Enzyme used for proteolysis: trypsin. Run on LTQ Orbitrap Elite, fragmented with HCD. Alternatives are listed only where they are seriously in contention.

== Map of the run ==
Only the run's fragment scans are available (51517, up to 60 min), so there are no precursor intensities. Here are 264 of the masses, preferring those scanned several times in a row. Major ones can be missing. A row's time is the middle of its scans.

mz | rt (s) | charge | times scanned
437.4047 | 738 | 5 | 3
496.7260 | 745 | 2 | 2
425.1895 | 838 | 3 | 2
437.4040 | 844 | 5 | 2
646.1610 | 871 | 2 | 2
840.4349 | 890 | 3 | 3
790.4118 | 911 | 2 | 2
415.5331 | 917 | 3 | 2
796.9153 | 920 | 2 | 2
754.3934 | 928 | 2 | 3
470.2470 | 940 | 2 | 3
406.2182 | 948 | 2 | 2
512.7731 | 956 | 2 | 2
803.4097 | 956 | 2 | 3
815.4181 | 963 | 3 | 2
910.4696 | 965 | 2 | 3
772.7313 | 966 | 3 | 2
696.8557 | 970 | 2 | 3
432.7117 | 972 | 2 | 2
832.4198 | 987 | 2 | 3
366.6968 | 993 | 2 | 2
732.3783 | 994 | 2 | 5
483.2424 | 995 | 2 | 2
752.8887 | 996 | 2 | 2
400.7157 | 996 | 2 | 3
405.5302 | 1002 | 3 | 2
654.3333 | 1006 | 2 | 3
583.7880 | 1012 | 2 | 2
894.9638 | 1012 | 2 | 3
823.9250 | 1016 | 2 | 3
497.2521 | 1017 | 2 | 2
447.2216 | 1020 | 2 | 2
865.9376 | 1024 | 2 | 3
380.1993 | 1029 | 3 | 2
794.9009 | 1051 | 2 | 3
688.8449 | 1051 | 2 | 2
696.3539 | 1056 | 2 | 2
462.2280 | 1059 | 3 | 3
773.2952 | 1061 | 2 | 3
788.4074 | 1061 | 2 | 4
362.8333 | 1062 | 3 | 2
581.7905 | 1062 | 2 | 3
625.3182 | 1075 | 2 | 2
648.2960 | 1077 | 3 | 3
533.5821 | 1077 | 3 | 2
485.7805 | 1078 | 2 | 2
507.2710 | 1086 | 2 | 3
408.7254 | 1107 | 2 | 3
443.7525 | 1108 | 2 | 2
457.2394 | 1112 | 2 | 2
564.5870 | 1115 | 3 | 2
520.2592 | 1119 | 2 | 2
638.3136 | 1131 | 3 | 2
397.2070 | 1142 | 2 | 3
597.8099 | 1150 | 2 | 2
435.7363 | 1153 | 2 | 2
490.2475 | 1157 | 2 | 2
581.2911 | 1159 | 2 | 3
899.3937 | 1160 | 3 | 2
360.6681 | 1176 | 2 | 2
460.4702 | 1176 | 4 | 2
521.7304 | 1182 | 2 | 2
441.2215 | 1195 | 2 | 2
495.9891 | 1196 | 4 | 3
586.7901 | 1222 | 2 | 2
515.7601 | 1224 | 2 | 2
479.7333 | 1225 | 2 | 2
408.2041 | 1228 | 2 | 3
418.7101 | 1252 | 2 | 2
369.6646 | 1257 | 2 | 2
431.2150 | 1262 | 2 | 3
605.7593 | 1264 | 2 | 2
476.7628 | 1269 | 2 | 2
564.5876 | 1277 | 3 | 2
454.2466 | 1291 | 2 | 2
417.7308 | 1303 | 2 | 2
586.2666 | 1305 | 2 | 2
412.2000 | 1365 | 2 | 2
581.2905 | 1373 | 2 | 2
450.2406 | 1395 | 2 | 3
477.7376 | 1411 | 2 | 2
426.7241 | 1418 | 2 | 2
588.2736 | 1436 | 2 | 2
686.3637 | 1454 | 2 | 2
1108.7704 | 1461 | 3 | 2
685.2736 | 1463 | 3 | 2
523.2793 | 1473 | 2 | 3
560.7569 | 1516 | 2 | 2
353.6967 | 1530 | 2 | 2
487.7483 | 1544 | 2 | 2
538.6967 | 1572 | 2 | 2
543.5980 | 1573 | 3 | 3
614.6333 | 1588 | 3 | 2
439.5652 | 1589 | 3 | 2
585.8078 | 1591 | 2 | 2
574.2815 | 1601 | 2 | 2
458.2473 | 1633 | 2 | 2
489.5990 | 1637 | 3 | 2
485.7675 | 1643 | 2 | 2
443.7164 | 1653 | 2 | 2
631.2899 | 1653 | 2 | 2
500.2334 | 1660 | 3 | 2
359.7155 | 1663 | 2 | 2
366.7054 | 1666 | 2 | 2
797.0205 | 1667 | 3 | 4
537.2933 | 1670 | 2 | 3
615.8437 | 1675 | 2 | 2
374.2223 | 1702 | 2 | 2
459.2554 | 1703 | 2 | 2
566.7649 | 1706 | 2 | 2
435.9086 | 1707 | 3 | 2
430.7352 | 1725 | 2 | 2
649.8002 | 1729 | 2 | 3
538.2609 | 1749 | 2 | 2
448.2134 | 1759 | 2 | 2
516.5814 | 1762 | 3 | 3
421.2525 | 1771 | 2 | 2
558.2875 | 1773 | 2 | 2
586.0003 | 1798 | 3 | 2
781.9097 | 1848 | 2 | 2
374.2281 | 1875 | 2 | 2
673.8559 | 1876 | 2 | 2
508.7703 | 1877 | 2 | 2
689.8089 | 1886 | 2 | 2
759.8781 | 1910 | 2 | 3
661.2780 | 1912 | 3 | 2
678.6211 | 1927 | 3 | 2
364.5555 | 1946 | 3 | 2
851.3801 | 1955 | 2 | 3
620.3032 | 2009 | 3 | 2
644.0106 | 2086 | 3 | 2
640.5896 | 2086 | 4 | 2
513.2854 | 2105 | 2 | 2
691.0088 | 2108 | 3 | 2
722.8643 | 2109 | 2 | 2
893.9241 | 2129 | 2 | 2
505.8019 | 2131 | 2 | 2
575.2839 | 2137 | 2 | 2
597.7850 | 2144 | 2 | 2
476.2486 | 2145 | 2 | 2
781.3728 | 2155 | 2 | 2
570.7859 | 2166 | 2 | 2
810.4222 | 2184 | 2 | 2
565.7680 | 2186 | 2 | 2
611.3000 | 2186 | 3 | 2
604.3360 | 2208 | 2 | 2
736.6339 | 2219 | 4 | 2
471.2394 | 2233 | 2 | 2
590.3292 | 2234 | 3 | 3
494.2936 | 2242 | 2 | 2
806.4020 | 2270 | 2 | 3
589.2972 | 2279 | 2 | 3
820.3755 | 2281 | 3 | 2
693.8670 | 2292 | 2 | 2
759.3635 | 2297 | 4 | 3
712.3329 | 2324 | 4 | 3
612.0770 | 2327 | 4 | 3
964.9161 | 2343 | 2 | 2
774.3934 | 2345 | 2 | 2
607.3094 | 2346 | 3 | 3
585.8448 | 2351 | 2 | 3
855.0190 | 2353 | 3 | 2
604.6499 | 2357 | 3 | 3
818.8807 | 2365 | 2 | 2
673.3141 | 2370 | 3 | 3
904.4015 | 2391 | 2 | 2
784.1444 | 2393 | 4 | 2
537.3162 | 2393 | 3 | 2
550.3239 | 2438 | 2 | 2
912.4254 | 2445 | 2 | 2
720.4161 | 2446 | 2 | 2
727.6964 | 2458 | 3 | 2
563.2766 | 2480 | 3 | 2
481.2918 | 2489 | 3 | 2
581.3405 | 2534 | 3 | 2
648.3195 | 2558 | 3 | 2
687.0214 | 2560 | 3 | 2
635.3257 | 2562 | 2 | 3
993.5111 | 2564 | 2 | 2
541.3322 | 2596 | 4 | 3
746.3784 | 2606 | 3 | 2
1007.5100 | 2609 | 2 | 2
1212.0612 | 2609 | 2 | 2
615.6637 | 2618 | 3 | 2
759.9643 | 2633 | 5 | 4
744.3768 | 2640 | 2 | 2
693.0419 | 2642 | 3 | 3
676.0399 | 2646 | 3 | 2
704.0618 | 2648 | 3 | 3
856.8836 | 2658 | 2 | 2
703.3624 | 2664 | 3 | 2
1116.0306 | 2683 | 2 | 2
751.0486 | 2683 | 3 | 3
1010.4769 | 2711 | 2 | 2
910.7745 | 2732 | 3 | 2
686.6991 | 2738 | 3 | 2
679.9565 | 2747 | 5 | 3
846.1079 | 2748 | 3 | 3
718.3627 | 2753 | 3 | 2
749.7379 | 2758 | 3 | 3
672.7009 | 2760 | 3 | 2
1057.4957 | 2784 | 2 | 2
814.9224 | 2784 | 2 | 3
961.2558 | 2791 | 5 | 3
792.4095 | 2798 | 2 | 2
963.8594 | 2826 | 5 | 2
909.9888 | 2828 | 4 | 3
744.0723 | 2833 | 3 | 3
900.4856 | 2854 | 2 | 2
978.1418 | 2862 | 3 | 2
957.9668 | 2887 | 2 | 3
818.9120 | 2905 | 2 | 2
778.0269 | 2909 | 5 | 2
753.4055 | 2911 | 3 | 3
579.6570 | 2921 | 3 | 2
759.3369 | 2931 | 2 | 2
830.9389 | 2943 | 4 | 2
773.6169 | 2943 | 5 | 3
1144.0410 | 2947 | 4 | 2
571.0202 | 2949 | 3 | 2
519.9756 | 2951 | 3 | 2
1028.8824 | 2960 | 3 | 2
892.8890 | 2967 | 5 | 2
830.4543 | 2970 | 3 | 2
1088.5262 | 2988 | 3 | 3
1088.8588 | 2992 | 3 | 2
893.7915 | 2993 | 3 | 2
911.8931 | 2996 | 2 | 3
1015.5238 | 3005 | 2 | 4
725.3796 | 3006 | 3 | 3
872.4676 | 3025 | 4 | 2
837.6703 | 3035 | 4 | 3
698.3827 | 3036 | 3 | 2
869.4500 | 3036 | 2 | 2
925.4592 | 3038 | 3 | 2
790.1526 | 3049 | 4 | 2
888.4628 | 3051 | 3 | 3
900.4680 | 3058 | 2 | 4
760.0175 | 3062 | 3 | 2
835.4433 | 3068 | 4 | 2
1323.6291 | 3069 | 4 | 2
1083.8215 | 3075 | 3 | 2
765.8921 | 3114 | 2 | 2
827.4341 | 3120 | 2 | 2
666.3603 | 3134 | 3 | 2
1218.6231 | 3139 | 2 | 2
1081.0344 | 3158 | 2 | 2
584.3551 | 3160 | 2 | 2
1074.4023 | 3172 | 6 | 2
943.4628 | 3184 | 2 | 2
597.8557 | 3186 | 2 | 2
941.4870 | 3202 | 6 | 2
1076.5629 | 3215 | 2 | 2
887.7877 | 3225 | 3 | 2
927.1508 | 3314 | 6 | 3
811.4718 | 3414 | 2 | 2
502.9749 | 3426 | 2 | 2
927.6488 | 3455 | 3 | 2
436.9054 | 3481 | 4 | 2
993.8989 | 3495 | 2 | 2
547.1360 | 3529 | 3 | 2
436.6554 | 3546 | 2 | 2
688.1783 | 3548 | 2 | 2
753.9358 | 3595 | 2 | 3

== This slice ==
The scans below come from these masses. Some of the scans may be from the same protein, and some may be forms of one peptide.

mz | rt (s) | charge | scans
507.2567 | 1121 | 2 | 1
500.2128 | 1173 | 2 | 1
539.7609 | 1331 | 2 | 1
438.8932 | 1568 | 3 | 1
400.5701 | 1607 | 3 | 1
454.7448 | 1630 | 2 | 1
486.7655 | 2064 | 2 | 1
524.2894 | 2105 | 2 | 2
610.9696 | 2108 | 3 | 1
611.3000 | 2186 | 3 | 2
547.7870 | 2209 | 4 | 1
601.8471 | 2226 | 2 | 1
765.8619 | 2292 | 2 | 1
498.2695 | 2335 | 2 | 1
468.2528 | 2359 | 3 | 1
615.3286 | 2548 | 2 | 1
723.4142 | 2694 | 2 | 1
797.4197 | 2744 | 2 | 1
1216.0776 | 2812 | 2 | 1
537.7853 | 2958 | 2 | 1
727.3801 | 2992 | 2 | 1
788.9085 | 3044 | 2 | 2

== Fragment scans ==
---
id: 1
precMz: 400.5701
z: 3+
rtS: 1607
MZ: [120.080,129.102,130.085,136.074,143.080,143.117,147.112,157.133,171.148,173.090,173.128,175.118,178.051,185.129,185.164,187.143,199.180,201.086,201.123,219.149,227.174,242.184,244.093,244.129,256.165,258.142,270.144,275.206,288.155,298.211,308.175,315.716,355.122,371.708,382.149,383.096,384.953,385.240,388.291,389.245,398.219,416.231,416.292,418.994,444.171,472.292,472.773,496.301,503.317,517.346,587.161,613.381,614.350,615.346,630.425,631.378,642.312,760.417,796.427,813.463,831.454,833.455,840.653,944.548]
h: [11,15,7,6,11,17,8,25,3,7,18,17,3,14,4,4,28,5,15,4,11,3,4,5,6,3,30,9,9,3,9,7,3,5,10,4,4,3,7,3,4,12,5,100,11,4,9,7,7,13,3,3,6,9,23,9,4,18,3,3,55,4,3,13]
Match: AALLAEQDIKK
Estimated confidence: 0.99
Matched peaks: 147.112 (y1); 275.206 (y2); 388.291 (y3); 503.317 (y4); 631.378 (y5); 760.417 (y6); 831.454 (y7); 416.231 (y7^2); 472.773 (y8^2); 143.080 (b2); 256.165 (b3); 129.102 (y1-18); 130.085 (y1-17); 614.350 (y5-17); 371.708 (y6-18^2); 298.211 (int ALL); 444.171 (int AEQD)

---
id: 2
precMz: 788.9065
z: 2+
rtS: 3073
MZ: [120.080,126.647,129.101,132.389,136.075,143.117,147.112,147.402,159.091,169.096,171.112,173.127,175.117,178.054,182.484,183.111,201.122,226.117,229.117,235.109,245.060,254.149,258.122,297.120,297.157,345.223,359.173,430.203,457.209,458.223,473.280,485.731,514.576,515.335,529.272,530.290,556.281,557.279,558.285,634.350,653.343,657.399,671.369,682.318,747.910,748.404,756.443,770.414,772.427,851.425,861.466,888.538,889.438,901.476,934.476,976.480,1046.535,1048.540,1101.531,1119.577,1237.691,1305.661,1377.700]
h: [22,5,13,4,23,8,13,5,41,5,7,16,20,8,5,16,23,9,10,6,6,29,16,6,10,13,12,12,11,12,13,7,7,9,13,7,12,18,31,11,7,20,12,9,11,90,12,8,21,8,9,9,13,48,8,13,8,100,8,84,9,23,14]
Match: VTAWAFEDALQAVR
Estimated confidence: 0.99
Matched peaks: 175.117 (y1); 345.223 (y3); 473.280 (y4); 657.399 (y6); 772.427 (y7); 901.476 (y8); 1048.540 (y9); 1119.577 (y10); 1305.661 (y11); 201.122 (b2); 529.272 (b5); 183.111 (b2-18); 254.149 (b3-18); 173.127 (a2); 143.117 (int AV-28); 171.112 (int AV); 258.122 (int AW); 359.173 (int TAW); 120.080 (imm. F); 159.091 (imm. W)

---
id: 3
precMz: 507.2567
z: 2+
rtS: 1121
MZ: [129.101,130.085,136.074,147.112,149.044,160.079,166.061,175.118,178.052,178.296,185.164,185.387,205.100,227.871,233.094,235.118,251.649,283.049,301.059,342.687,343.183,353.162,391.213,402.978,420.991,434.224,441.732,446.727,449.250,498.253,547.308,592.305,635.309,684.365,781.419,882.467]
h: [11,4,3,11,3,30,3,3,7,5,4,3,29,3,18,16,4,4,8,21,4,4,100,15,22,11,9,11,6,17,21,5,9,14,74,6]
Match: MTPHISAEK
Estimated confidence: 0.99
Matched peaks: 147.112 (y1); 434.224 (y4); 547.308 (y5); 684.365 (y6); 342.687 (y6^2); 781.419 (y7); 391.213 (y7^2); 882.467 (y8); 441.732 (y8^2); 233.094 (b2); 129.101 (y1-18); 130.085 (y1-17); 205.100 (a2); 498.253 (parent-18^2); 235.118 (int PH); 449.250 (int TPHI)

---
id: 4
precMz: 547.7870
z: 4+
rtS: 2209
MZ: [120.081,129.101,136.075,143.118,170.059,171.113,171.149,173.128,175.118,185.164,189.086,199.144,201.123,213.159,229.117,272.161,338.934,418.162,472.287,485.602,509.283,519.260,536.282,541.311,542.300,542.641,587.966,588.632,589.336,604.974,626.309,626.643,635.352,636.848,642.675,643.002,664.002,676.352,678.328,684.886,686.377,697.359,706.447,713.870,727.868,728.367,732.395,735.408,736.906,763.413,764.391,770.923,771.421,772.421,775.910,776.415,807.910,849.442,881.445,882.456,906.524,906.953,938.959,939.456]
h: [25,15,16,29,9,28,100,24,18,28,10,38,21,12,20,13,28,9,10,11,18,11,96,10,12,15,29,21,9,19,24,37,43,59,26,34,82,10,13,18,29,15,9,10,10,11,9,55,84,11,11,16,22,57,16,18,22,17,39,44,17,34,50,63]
Match: VVIDFSGRPGLQM(ox)HVPYTR
Estimated confidence: 0.98
Matched peaks: 175.118 (y1); 536.282 (y4); 635.352 (y5); 764.391 (y13^2); 807.910 (y14^2); 881.445 (y15^2); 587.966 (y15^3); 938.959 (y16^2); 626.309 (y16^3); 664.002 (y17^3); 199.144 (b2); 519.260 (y4-17); 732.395 (y13-64^2); 775.910 (y14-64^2); 849.442 (y15-64^2); 906.953 (y16-64^2); 171.149 (a2); 120.081 (imm. F); 136.075 (imm. Y); 626.643 (y16^3 isotope); 776.415 (y14-64^2 isotope); 939.456 (y16^2 isotope)

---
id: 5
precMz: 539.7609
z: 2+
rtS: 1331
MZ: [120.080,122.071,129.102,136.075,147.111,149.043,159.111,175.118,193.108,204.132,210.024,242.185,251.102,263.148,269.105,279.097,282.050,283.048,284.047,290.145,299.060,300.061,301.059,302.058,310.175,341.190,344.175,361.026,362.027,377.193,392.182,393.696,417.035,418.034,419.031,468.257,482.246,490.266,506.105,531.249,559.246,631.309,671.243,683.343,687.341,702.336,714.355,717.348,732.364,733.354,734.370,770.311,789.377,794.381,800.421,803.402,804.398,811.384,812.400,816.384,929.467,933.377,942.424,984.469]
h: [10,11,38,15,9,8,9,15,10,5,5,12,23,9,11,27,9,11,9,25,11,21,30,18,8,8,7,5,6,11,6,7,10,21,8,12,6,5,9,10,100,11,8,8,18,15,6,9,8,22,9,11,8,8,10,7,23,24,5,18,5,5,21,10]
Match: DYLKPGDDR
Estimated confidence: 0.99
Matched peaks: 175.118 (y1); 290.145 (y2); 559.246 (y5); 687.341 (y6); 344.175 (y6^2); 800.421 (y7); 482.246 (y8^2); 279.097 (b2); 392.182 (b3); 789.377 (b7); 251.102 (a2); 531.249 (parent-17^2); 136.075 (imm. Y)

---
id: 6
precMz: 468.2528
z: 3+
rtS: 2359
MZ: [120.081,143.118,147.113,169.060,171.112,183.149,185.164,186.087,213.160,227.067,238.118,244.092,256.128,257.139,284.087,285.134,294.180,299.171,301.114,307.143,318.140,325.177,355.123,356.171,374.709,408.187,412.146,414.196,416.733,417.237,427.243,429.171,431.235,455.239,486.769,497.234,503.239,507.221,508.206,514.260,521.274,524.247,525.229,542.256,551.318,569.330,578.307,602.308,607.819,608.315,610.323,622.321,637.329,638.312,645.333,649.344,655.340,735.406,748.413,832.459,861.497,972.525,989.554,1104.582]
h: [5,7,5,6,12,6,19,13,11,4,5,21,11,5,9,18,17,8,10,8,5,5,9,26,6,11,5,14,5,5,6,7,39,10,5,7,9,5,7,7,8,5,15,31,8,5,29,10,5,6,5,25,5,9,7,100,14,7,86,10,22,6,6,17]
Match: LGQDQIVAFHFK
Estimated confidence: 0.99
Matched peaks: 147.113 (y1); 294.180 (y2); 431.235 (y3); 578.307 (y4); 649.344 (y5); 325.177 (y5^2); 748.413 (y6); 374.709 (y6^2); 861.497 (y7); 989.554 (y8); 1104.582 (y9); 645.333 (y11^2); 171.112 (b2); 299.171 (b3); 414.196 (b4); 542.256 (b5); 655.340 (b6); 486.769 (y8-17^2); 607.819 (y10-18^2); 608.315 (y10-17^2); 524.247 (b5-18); 525.229 (b5-17); 637.329 (b6-18); 638.312 (b6-17); 143.118 (a2); 514.260 (a5); 185.164 (int IV-28); 186.087 (int GQ); 213.160 (int IV); 244.092 (int QD); 257.139 (int FH-28); 285.134 (int FH); 301.114 (int GQD); 356.171 (int AFH); 429.171 (int GQDQ); 455.239 (int VAFH); 503.239 (int AFHF); 120.081 (imm. F)

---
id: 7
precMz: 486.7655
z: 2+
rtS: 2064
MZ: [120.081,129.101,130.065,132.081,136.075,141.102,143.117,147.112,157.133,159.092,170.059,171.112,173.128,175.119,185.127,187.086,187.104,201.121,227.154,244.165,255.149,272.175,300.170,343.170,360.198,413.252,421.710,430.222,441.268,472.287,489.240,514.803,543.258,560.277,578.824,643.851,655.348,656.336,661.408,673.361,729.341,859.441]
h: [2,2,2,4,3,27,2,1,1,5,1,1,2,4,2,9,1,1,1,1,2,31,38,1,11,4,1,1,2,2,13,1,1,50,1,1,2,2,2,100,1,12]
Match: LWLAEGGAR
Estimated confidence: 0.99
Matched peaks: 175.119 (y1); 360.198 (y4); 489.240 (y5); 560.277 (y6); 673.361 (y7); 859.441 (y8); 430.222 (y8^2); 300.170 (b2); 413.252 (b3); 343.170 (y4-17); 655.348 (y7-18); 656.336 (y7-17); 421.710 (y8-17^2); 272.175 (a2); 157.133 (int LA-28); 185.127 (int LA); 159.092 (imm. W)

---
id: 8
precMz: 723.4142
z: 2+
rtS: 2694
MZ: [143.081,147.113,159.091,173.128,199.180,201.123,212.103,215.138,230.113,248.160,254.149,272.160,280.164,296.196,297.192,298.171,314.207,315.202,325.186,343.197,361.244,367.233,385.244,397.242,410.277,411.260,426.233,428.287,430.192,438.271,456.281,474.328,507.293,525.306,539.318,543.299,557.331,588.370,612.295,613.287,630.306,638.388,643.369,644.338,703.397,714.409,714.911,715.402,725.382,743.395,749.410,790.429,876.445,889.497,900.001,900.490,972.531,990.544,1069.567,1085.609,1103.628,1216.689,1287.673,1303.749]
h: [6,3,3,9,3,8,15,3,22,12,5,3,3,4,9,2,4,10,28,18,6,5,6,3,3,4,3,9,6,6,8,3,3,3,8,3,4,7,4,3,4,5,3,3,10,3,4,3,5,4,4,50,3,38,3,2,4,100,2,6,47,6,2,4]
Match: AASLLTVSDNLITK
Estimated confidence: 0.99
Matched peaks: 147.113 (y1); 248.160 (y2); 361.244 (y3); 474.328 (y4); 588.370 (y5); 703.397 (y6); 790.429 (y7); 889.497 (y8); 990.544 (y9); 1103.628 (y10); 1303.749 (y12); 143.081 (b2); 230.113 (b3); 343.197 (b4); 456.281 (b5); 557.331 (b6); 972.531 (y9-18); 1085.609 (y10-18); 643.369 (y12-18^2); 212.103 (b3-18); 325.186 (b4-18); 438.271 (b5-18); 539.318 (b6-18); 638.388 (b7-18); 315.202 (a4); 428.287 (a5); 714.409 (parent-18^2); 173.128 (int SL-28); 201.123 (int SL); 215.138 (int LT); 254.149 (int ASL-18); 272.160 (int ASL); 296.196 (int SLL-18); 314.207 (int SLL); 385.244 (int ASLL); 430.192 (int SDNL); 714.911 (parent-18^2 isotope)

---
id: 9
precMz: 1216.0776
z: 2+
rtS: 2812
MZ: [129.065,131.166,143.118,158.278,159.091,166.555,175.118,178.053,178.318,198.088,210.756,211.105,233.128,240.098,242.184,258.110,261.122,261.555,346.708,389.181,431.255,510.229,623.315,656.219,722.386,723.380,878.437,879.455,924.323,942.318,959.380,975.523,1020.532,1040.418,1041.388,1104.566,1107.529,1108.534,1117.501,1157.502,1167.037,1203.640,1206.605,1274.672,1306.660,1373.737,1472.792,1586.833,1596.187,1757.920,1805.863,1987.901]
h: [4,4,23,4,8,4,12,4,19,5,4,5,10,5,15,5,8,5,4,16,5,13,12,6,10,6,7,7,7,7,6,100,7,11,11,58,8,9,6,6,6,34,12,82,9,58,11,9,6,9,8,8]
Match: EQWDDGNNVVAVEPGVVIGYDR
Estimated confidence: 0.99
Matched peaks: 175.118 (y1); 510.229 (y4); 623.315 (y5); 722.386 (y6); 975.523 (y9); 1104.566 (y10); 1203.640 (y11); 1274.672 (y12); 1373.737 (y13); 1472.792 (y14); 1586.833 (y15); 1757.920 (y17); 879.455 (y17^2); 258.110 (b2); 1157.502 (b10); 240.098 (b2-18); 656.219 (b5-18); 942.318 (b8-17); 1040.418 (b9-18); 1041.388 (b9-17); 159.091 (imm. W)

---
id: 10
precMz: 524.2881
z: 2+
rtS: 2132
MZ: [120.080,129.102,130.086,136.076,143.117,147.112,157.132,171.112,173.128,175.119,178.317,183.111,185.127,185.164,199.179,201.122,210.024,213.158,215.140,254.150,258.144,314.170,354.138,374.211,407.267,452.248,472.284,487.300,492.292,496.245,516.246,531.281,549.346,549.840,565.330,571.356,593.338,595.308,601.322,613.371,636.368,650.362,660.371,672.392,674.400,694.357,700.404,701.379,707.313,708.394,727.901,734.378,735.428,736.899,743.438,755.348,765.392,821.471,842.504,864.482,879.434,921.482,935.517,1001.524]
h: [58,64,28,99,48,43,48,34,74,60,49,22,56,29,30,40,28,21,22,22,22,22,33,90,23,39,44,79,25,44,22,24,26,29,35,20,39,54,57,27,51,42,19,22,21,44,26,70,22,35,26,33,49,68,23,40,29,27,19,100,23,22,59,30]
Match: EPLLVEYGK
Estimated confidence: 0.90
Matched peaks: 147.112 (y1); 496.245 (y4); 595.308 (y5); 708.394 (y6); 821.471 (y7); 129.102 (y1-18); 130.086 (y1-17); 136.076 (imm. Y)

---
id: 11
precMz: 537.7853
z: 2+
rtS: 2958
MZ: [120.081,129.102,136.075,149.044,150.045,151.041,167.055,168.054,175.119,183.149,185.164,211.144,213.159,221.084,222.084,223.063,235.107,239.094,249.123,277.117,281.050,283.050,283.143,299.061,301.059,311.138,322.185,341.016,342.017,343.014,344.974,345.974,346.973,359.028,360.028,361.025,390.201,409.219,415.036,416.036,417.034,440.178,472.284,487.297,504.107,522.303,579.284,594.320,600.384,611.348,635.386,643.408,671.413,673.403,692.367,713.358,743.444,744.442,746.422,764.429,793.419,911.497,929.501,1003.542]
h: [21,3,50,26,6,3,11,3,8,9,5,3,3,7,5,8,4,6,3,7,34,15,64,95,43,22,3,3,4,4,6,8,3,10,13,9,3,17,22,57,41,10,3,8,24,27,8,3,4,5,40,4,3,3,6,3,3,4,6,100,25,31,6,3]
Match: YFELLSFR
Estimated confidence: 0.99
Matched peaks: 175.119 (y1); 322.185 (y2); 409.219 (y3); 522.303 (y4); 635.386 (y5); 764.429 (y6); 911.497 (y7); 311.138 (b2); 440.178 (b3); 746.422 (y6-18); 283.143 (a2); 390.201 (int FEL); 120.081 (imm. F); 136.075 (imm. Y)

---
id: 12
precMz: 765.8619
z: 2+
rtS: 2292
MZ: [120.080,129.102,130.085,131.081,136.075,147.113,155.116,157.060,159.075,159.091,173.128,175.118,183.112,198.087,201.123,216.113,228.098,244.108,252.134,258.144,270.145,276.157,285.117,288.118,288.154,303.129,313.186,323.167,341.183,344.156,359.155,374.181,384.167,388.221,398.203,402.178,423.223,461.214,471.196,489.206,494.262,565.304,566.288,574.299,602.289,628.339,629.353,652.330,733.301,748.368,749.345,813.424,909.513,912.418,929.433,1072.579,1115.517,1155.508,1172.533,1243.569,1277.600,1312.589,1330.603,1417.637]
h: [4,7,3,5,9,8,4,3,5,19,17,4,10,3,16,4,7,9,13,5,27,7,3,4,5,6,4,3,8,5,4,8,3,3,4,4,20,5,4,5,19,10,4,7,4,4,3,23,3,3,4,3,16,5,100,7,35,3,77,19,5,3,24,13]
Match: LSSAGWYNSAAFEK
Estimated confidence: 0.99
Matched peaks: 147.113 (y1); 276.157 (y2); 423.223 (y3); 494.262 (y4); 565.304 (y5); 652.330 (y6); 929.433 (y8); 1115.517 (y9); 1172.533 (y10); 1243.569 (y11); 1330.603 (y12); 1417.637 (y13); 201.123 (b2); 288.154 (b3); 602.289 (b6); 129.102 (y1-18); 130.085 (y1-17); 258.144 (y2-18); 748.368 (y7-18); 749.345 (y7-17); 912.418 (y8-17); 1155.508 (y10-17); 1312.589 (y12-18); 183.112 (b2-18); 270.145 (b3-18); 341.183 (b4-18); 398.203 (b5-18); 173.128 (a2); 574.299 (a6); 131.081 (int SA-28); 159.075 (int SA); 216.113 (int GW-28); 244.108 (int GW); 303.129 (int SSAG); 344.156 (int NSAA); 402.178 (int SAGW); 120.080 (imm. F); 136.075 (imm. Y); 159.091 (imm. W)

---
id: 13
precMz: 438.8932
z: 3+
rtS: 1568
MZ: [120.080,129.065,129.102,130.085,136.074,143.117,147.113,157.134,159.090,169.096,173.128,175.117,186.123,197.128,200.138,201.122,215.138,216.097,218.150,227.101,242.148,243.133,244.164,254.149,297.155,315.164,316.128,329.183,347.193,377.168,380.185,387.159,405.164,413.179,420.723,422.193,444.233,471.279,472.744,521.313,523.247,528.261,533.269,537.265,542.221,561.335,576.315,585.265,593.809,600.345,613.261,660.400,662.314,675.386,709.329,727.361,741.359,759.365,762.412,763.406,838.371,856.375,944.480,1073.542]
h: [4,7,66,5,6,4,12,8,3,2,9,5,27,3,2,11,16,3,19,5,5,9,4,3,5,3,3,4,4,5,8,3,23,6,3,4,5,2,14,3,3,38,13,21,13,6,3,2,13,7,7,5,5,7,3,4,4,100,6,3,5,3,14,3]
Match: GALEGKPEWEAK
Estimated confidence: 0.99
Matched peaks: 147.113 (y1); 218.150 (y2); 347.193 (y3); 533.269 (y4); 662.314 (y5); 759.365 (y6); 380.185 (y6^2); 444.233 (y7^2); 944.480 (y8); 472.744 (y8^2); 537.265 (y9^2); 593.809 (y10^2); 129.065 (b2); 242.148 (b3); 129.102 (y1-18); 130.085 (y1-17); 200.138 (y2-18); 201.122 (y2-17); 329.183 (y3-18); 741.359 (y6-18); 528.261 (y9-18^2); 186.123 (int GK); 215.138 (int LE-28); 227.101 (int PE); 243.133 (int LE); 297.155 (int EGK-18); 315.164 (int EGK); 316.128 (int EW); 413.179 (int PEW); 542.221 (int PEWE); 613.261 (int PEWEA); 159.090 (imm. W)

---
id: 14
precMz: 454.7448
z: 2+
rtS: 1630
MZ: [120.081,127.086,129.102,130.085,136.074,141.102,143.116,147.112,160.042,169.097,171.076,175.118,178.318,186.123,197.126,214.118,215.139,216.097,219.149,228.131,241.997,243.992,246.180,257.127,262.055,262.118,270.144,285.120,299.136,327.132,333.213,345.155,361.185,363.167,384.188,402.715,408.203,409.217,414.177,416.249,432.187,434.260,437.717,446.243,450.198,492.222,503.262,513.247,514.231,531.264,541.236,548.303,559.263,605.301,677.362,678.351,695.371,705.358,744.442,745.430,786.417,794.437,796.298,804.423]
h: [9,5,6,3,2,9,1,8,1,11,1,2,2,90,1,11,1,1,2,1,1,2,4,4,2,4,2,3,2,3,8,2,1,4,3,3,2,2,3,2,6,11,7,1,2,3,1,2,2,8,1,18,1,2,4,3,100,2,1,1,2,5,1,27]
Match: NVFNTSVK
Estimated confidence: 0.99
Matched peaks: 147.112 (y1); 246.180 (y2); 333.213 (y3); 434.260 (y4); 548.303 (y5); 695.371 (y6); 794.437 (y7); 214.118 (b2); 361.185 (b3); 129.102 (y1-18); 130.085 (y1-17); 416.249 (y4-18); 677.362 (y6-18); 678.351 (y6-17); 186.123 (a2); 216.097 (int NT); 262.118 (int FN); 345.155 (int FNT-18); 363.167 (int FNT); 450.198 (int FNTS); 120.081 (imm. F)

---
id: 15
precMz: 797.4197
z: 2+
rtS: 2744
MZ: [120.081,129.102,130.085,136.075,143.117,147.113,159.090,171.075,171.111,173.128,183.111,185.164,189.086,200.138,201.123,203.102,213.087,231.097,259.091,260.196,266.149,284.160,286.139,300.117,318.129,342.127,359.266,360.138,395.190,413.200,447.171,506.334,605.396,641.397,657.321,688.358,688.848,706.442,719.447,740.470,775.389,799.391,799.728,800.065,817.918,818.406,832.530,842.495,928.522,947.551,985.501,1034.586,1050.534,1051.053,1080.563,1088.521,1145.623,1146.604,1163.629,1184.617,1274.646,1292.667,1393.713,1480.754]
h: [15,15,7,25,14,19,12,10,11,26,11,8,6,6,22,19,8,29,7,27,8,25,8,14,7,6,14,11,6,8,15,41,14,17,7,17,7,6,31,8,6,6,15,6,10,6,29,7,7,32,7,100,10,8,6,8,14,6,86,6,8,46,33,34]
Match: ISTEESDLNVFVIK
Estimated confidence: 0.99
Matched peaks: 147.113 (y1); 260.196 (y2); 359.266 (y3); 506.334 (y4); 605.396 (y5); 719.447 (y6); 832.530 (y7); 947.551 (y8); 1034.586 (y9); 1163.629 (y10); 1292.667 (y11); 1393.713 (y12); 1480.754 (y13); 201.123 (b2); 1088.521 (b10); 129.102 (y1-18); 130.085 (y1-17); 1145.623 (y10-18); 1146.604 (y10-17); 1274.646 (y11-18); 688.358 (y12-18^2); 688.848 (y12-17^2); 183.111 (b2-18); 284.160 (b3-18); 413.200 (b4-18); 173.128 (a2); 171.075 (int ST-18); 189.086 (int ST); 203.102 (int TE-28); 213.087 (int TE-18); 231.097 (int TE); 259.091 (int EE); 300.117 (int STE-18); 318.129 (int STE); 342.127 (int TEE-18); 360.138 (int TEE); 447.171 (int STEE); 120.081 (imm. F)

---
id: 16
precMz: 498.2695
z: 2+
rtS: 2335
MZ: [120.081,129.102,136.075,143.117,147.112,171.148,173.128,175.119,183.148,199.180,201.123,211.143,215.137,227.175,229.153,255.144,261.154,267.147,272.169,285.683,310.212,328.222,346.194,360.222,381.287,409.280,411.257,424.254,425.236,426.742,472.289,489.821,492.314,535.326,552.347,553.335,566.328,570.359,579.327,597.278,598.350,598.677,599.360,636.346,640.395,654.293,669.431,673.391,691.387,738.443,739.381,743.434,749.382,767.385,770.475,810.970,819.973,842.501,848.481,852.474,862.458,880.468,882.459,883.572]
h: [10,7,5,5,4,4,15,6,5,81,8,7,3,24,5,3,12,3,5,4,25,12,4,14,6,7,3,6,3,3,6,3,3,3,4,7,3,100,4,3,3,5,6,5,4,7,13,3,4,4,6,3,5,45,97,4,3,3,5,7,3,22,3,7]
Match: LGLSHAGMLP
Estimated confidence: 0.90
Matched peaks: 229.153 (y2); 882.459 (y9); 579.327 (b6); 636.346 (b7); 767.385 (b8); 880.468 (b9); 211.143 (y2-18); 749.382 (b8-18); 862.458 (b9-18); 143.117 (a2); 852.474 (a9)
Another precursor seems to contribute: LITVPIVNK, 2+, precursor 498.82. Ions: 147.112 (y1); 227.175 (b2); 261.154 (y2); 328.222 (b3); 360.222 (y3); 570.359 (y5); 669.431 (y6); 770.475 (y7)

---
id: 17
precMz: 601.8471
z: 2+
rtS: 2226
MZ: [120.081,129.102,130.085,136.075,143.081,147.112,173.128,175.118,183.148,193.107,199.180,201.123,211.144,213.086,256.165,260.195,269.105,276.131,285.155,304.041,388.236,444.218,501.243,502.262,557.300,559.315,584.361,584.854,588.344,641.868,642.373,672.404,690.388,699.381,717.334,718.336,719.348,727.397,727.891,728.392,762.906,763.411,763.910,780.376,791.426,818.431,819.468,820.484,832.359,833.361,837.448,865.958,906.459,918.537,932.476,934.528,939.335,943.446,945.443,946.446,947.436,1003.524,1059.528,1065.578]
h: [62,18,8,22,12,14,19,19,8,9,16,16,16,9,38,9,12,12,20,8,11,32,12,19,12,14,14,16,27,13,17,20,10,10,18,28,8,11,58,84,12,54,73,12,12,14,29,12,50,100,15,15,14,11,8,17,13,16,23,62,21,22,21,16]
Match: VGQVFIAINNK
Estimated confidence: 0.90
Matched peaks: 147.112 (y1); 559.315 (y5); 672.404 (y6); 819.468 (y7); 918.537 (y8); 285.155 (b3); 130.085 (y1-17); 129.102 (a2); 120.081 (imm. F)

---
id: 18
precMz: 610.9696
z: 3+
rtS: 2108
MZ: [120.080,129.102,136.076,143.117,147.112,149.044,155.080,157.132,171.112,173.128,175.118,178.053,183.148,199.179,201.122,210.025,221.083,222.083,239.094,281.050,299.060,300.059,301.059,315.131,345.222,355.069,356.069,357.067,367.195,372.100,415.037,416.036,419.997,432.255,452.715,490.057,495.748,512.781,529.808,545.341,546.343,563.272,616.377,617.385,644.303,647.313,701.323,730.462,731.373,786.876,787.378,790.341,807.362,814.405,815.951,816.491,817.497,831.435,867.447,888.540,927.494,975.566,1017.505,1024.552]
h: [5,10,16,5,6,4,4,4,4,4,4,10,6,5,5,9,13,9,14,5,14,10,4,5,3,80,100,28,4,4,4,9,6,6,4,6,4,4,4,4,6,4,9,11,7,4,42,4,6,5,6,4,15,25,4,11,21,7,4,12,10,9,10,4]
Match: NKQDTYGPLLGYNGYK
Estimated confidence: 0.90
Matched peaks: 147.112 (y1); 367.195 (y3); 644.303 (y5); 701.323 (y6); 814.405 (y7); 927.494 (y8); 1024.552 (y9); 512.781 (y9^2); 807.362 (b7); 452.715 (b8^2); 1017.505 (b9); 129.102 (y1-18); 790.341 (b7-17); 136.076 (imm. Y)
Another precursor seems to contribute: SGTSASLAISGLR, 2+, precursor 610.33. Ions: 175.118 (y1); 345.222 (y3); 432.255 (y4); 545.341 (y5); 616.377 (y6); 816.491 (y8)

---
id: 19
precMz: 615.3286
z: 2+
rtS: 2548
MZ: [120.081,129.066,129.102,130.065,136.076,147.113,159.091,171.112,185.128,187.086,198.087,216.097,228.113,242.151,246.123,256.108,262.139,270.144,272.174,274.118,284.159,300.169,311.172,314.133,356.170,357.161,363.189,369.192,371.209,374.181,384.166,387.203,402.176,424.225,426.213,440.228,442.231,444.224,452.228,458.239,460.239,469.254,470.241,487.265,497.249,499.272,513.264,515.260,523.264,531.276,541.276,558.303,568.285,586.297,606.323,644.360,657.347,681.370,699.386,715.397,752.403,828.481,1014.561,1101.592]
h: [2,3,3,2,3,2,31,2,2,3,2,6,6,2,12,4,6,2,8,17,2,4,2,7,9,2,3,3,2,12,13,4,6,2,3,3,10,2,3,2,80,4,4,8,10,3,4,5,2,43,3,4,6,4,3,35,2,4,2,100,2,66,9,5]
Match: GASWLALAPTDK
Estimated confidence: 0.99
Matched peaks: 147.113 (y1); 262.139 (y2); 363.189 (y3); 460.239 (y4); 531.276 (y5); 644.360 (y6); 715.397 (y7); 828.481 (y8); 1014.561 (y9); 1101.592 (y10); 129.066 (b2); 216.097 (b3); 402.176 (b4); 515.260 (b5); 586.297 (b6); 699.386 (b7); 129.102 (y1-18); 442.231 (y4-18); 513.264 (y5-18); 499.272 (y9-17^2); 198.087 (b3-18); 384.166 (b4-18); 497.249 (b5-18); 568.285 (b6-18); 681.370 (b7-18); 752.403 (b8-18); 374.181 (a4); 487.265 (a5); 558.303 (a6); 606.323 (parent-18^2); 185.128 (int LA); 246.123 (int SW-28); 256.108 (int SW-18); 270.144 (int APT); 272.174 (int WL-28); 274.118 (int SW); 300.169 (int WL); 314.133 (int PTD); 369.192 (int SWL-18); 371.209 (int WLA); 387.203 (int SWL); 458.239 (int ASWL); 159.091 (imm. W)

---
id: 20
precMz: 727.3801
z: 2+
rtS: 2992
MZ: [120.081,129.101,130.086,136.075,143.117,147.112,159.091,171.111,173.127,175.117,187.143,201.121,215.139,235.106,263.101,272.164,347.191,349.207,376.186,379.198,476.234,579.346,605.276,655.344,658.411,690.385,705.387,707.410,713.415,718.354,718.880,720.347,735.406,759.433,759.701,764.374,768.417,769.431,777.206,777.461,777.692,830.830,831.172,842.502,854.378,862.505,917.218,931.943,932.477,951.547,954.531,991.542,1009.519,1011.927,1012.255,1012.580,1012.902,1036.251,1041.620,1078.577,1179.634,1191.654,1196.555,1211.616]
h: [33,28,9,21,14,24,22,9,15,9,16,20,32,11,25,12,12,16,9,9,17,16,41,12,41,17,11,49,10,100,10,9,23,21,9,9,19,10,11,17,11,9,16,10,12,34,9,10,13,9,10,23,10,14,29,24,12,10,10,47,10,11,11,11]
Match: FDLSEGFPLVTTK
Estimated confidence: 0.99
Matched peaks: 147.112 (y1); 349.207 (y3); 658.411 (y6); 862.505 (y8); 991.542 (y9); 1078.577 (y10); 1191.654 (y11); 263.101 (b2); 376.186 (b3); 129.101 (y1-18); 130.086 (y1-17); 235.106 (a2); 120.081 (imm. F)

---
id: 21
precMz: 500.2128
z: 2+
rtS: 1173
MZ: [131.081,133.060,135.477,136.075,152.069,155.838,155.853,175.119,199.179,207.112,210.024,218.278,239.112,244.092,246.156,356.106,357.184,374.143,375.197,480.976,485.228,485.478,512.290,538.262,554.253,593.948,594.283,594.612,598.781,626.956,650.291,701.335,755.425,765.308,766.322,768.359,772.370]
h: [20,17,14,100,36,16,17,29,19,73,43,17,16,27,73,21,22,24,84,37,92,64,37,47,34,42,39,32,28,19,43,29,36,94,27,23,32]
Match: (ac)-SNM(ox)AEYAR
Estimated confidence: 0.50
Matched peaks: 175.119 (y1); 246.156 (y2); 538.262 (y4); 244.092 (b2); 136.075 (imm. Y)

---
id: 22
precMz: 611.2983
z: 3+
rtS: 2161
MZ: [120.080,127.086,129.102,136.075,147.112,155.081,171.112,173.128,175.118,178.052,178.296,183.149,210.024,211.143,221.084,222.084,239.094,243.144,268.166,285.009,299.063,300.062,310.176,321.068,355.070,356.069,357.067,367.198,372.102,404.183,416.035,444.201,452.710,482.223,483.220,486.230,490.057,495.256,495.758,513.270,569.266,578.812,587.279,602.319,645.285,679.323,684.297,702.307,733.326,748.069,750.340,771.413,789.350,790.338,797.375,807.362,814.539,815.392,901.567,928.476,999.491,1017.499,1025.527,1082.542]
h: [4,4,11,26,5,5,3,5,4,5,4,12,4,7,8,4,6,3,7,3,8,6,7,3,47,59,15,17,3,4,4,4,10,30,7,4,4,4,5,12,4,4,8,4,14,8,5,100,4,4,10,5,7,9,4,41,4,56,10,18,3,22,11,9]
Relative to scan 18, the neutral mass is about 0.99 Da heavier. Recurring here: scan 18's b7, b8^2, b9, y1 and y3. Moved by the same mass: that scan's y5 to 645.285, y6 to 702.307, y7 to 815.392, y8 to 928.476, y9 to 1025.527.
Match: NKQDTYGPLLGYN(deam)GYK
Estimated confidence: 0.99
Matched peaks: 147.112 (y1); 310.176 (y2); 367.198 (y3); 482.223 (y4); 645.285 (y5); 702.307 (y6); 815.392 (y7); 928.476 (y8); 1025.527 (y9); 513.270 (y9^2); 1082.542 (y10); 243.144 (b2); 486.230 (b4); 587.279 (b5); 750.340 (b6); 807.362 (b7); 404.183 (b7^2); 452.710 (b8^2); 1017.499 (b9); 129.102 (y1-18); 569.266 (b5-18); 789.350 (b7-18); 790.338 (b7-17); 444.201 (b8-17^2); 999.491 (b9-18); 127.086 (int GP-28); 155.081 (int GP); 171.112 (int LG); 183.149 (int PL-28); 211.143 (int PL); 268.166 (int GPL); 136.075 (imm. Y)

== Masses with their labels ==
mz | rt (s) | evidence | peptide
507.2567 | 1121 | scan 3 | MTPHISAEK
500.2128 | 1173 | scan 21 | (ac)-SNM(ox)AEYAR (uncertain)
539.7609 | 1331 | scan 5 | DYLKPGDDR
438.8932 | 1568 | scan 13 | GALEGKPEWEAK
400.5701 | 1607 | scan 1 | AALLAEQDIKK
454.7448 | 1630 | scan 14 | NVFNTSVK
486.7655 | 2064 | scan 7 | LWLAEGGAR
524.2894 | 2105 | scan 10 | EPLLVEYGK
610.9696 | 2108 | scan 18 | NKQDTYGPLLGYNGYK
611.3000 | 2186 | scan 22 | NKQDTYGPLLGYN(deam)GYK
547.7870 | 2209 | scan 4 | VVIDFSGRPGLQM(ox)HVPYTR
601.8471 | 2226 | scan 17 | VGQVFIAINNK
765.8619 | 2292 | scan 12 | LSSAGWYNSAAFEK
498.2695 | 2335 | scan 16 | LGLSHAGMLP
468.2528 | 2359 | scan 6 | LGQDQIVAFHFK
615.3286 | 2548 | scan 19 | GASWLALAPTDK
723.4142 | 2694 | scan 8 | AASLLTVSDNLITK
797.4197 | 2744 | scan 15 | ISTEESDLNVFVIK
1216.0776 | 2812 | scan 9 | EQWDDGNNVVAVEPGVVIGYDR
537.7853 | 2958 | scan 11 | YFELLSFR
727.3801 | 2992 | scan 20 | FDLSEGFPLVTTK
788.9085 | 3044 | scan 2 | VTAWAFEDALQAVR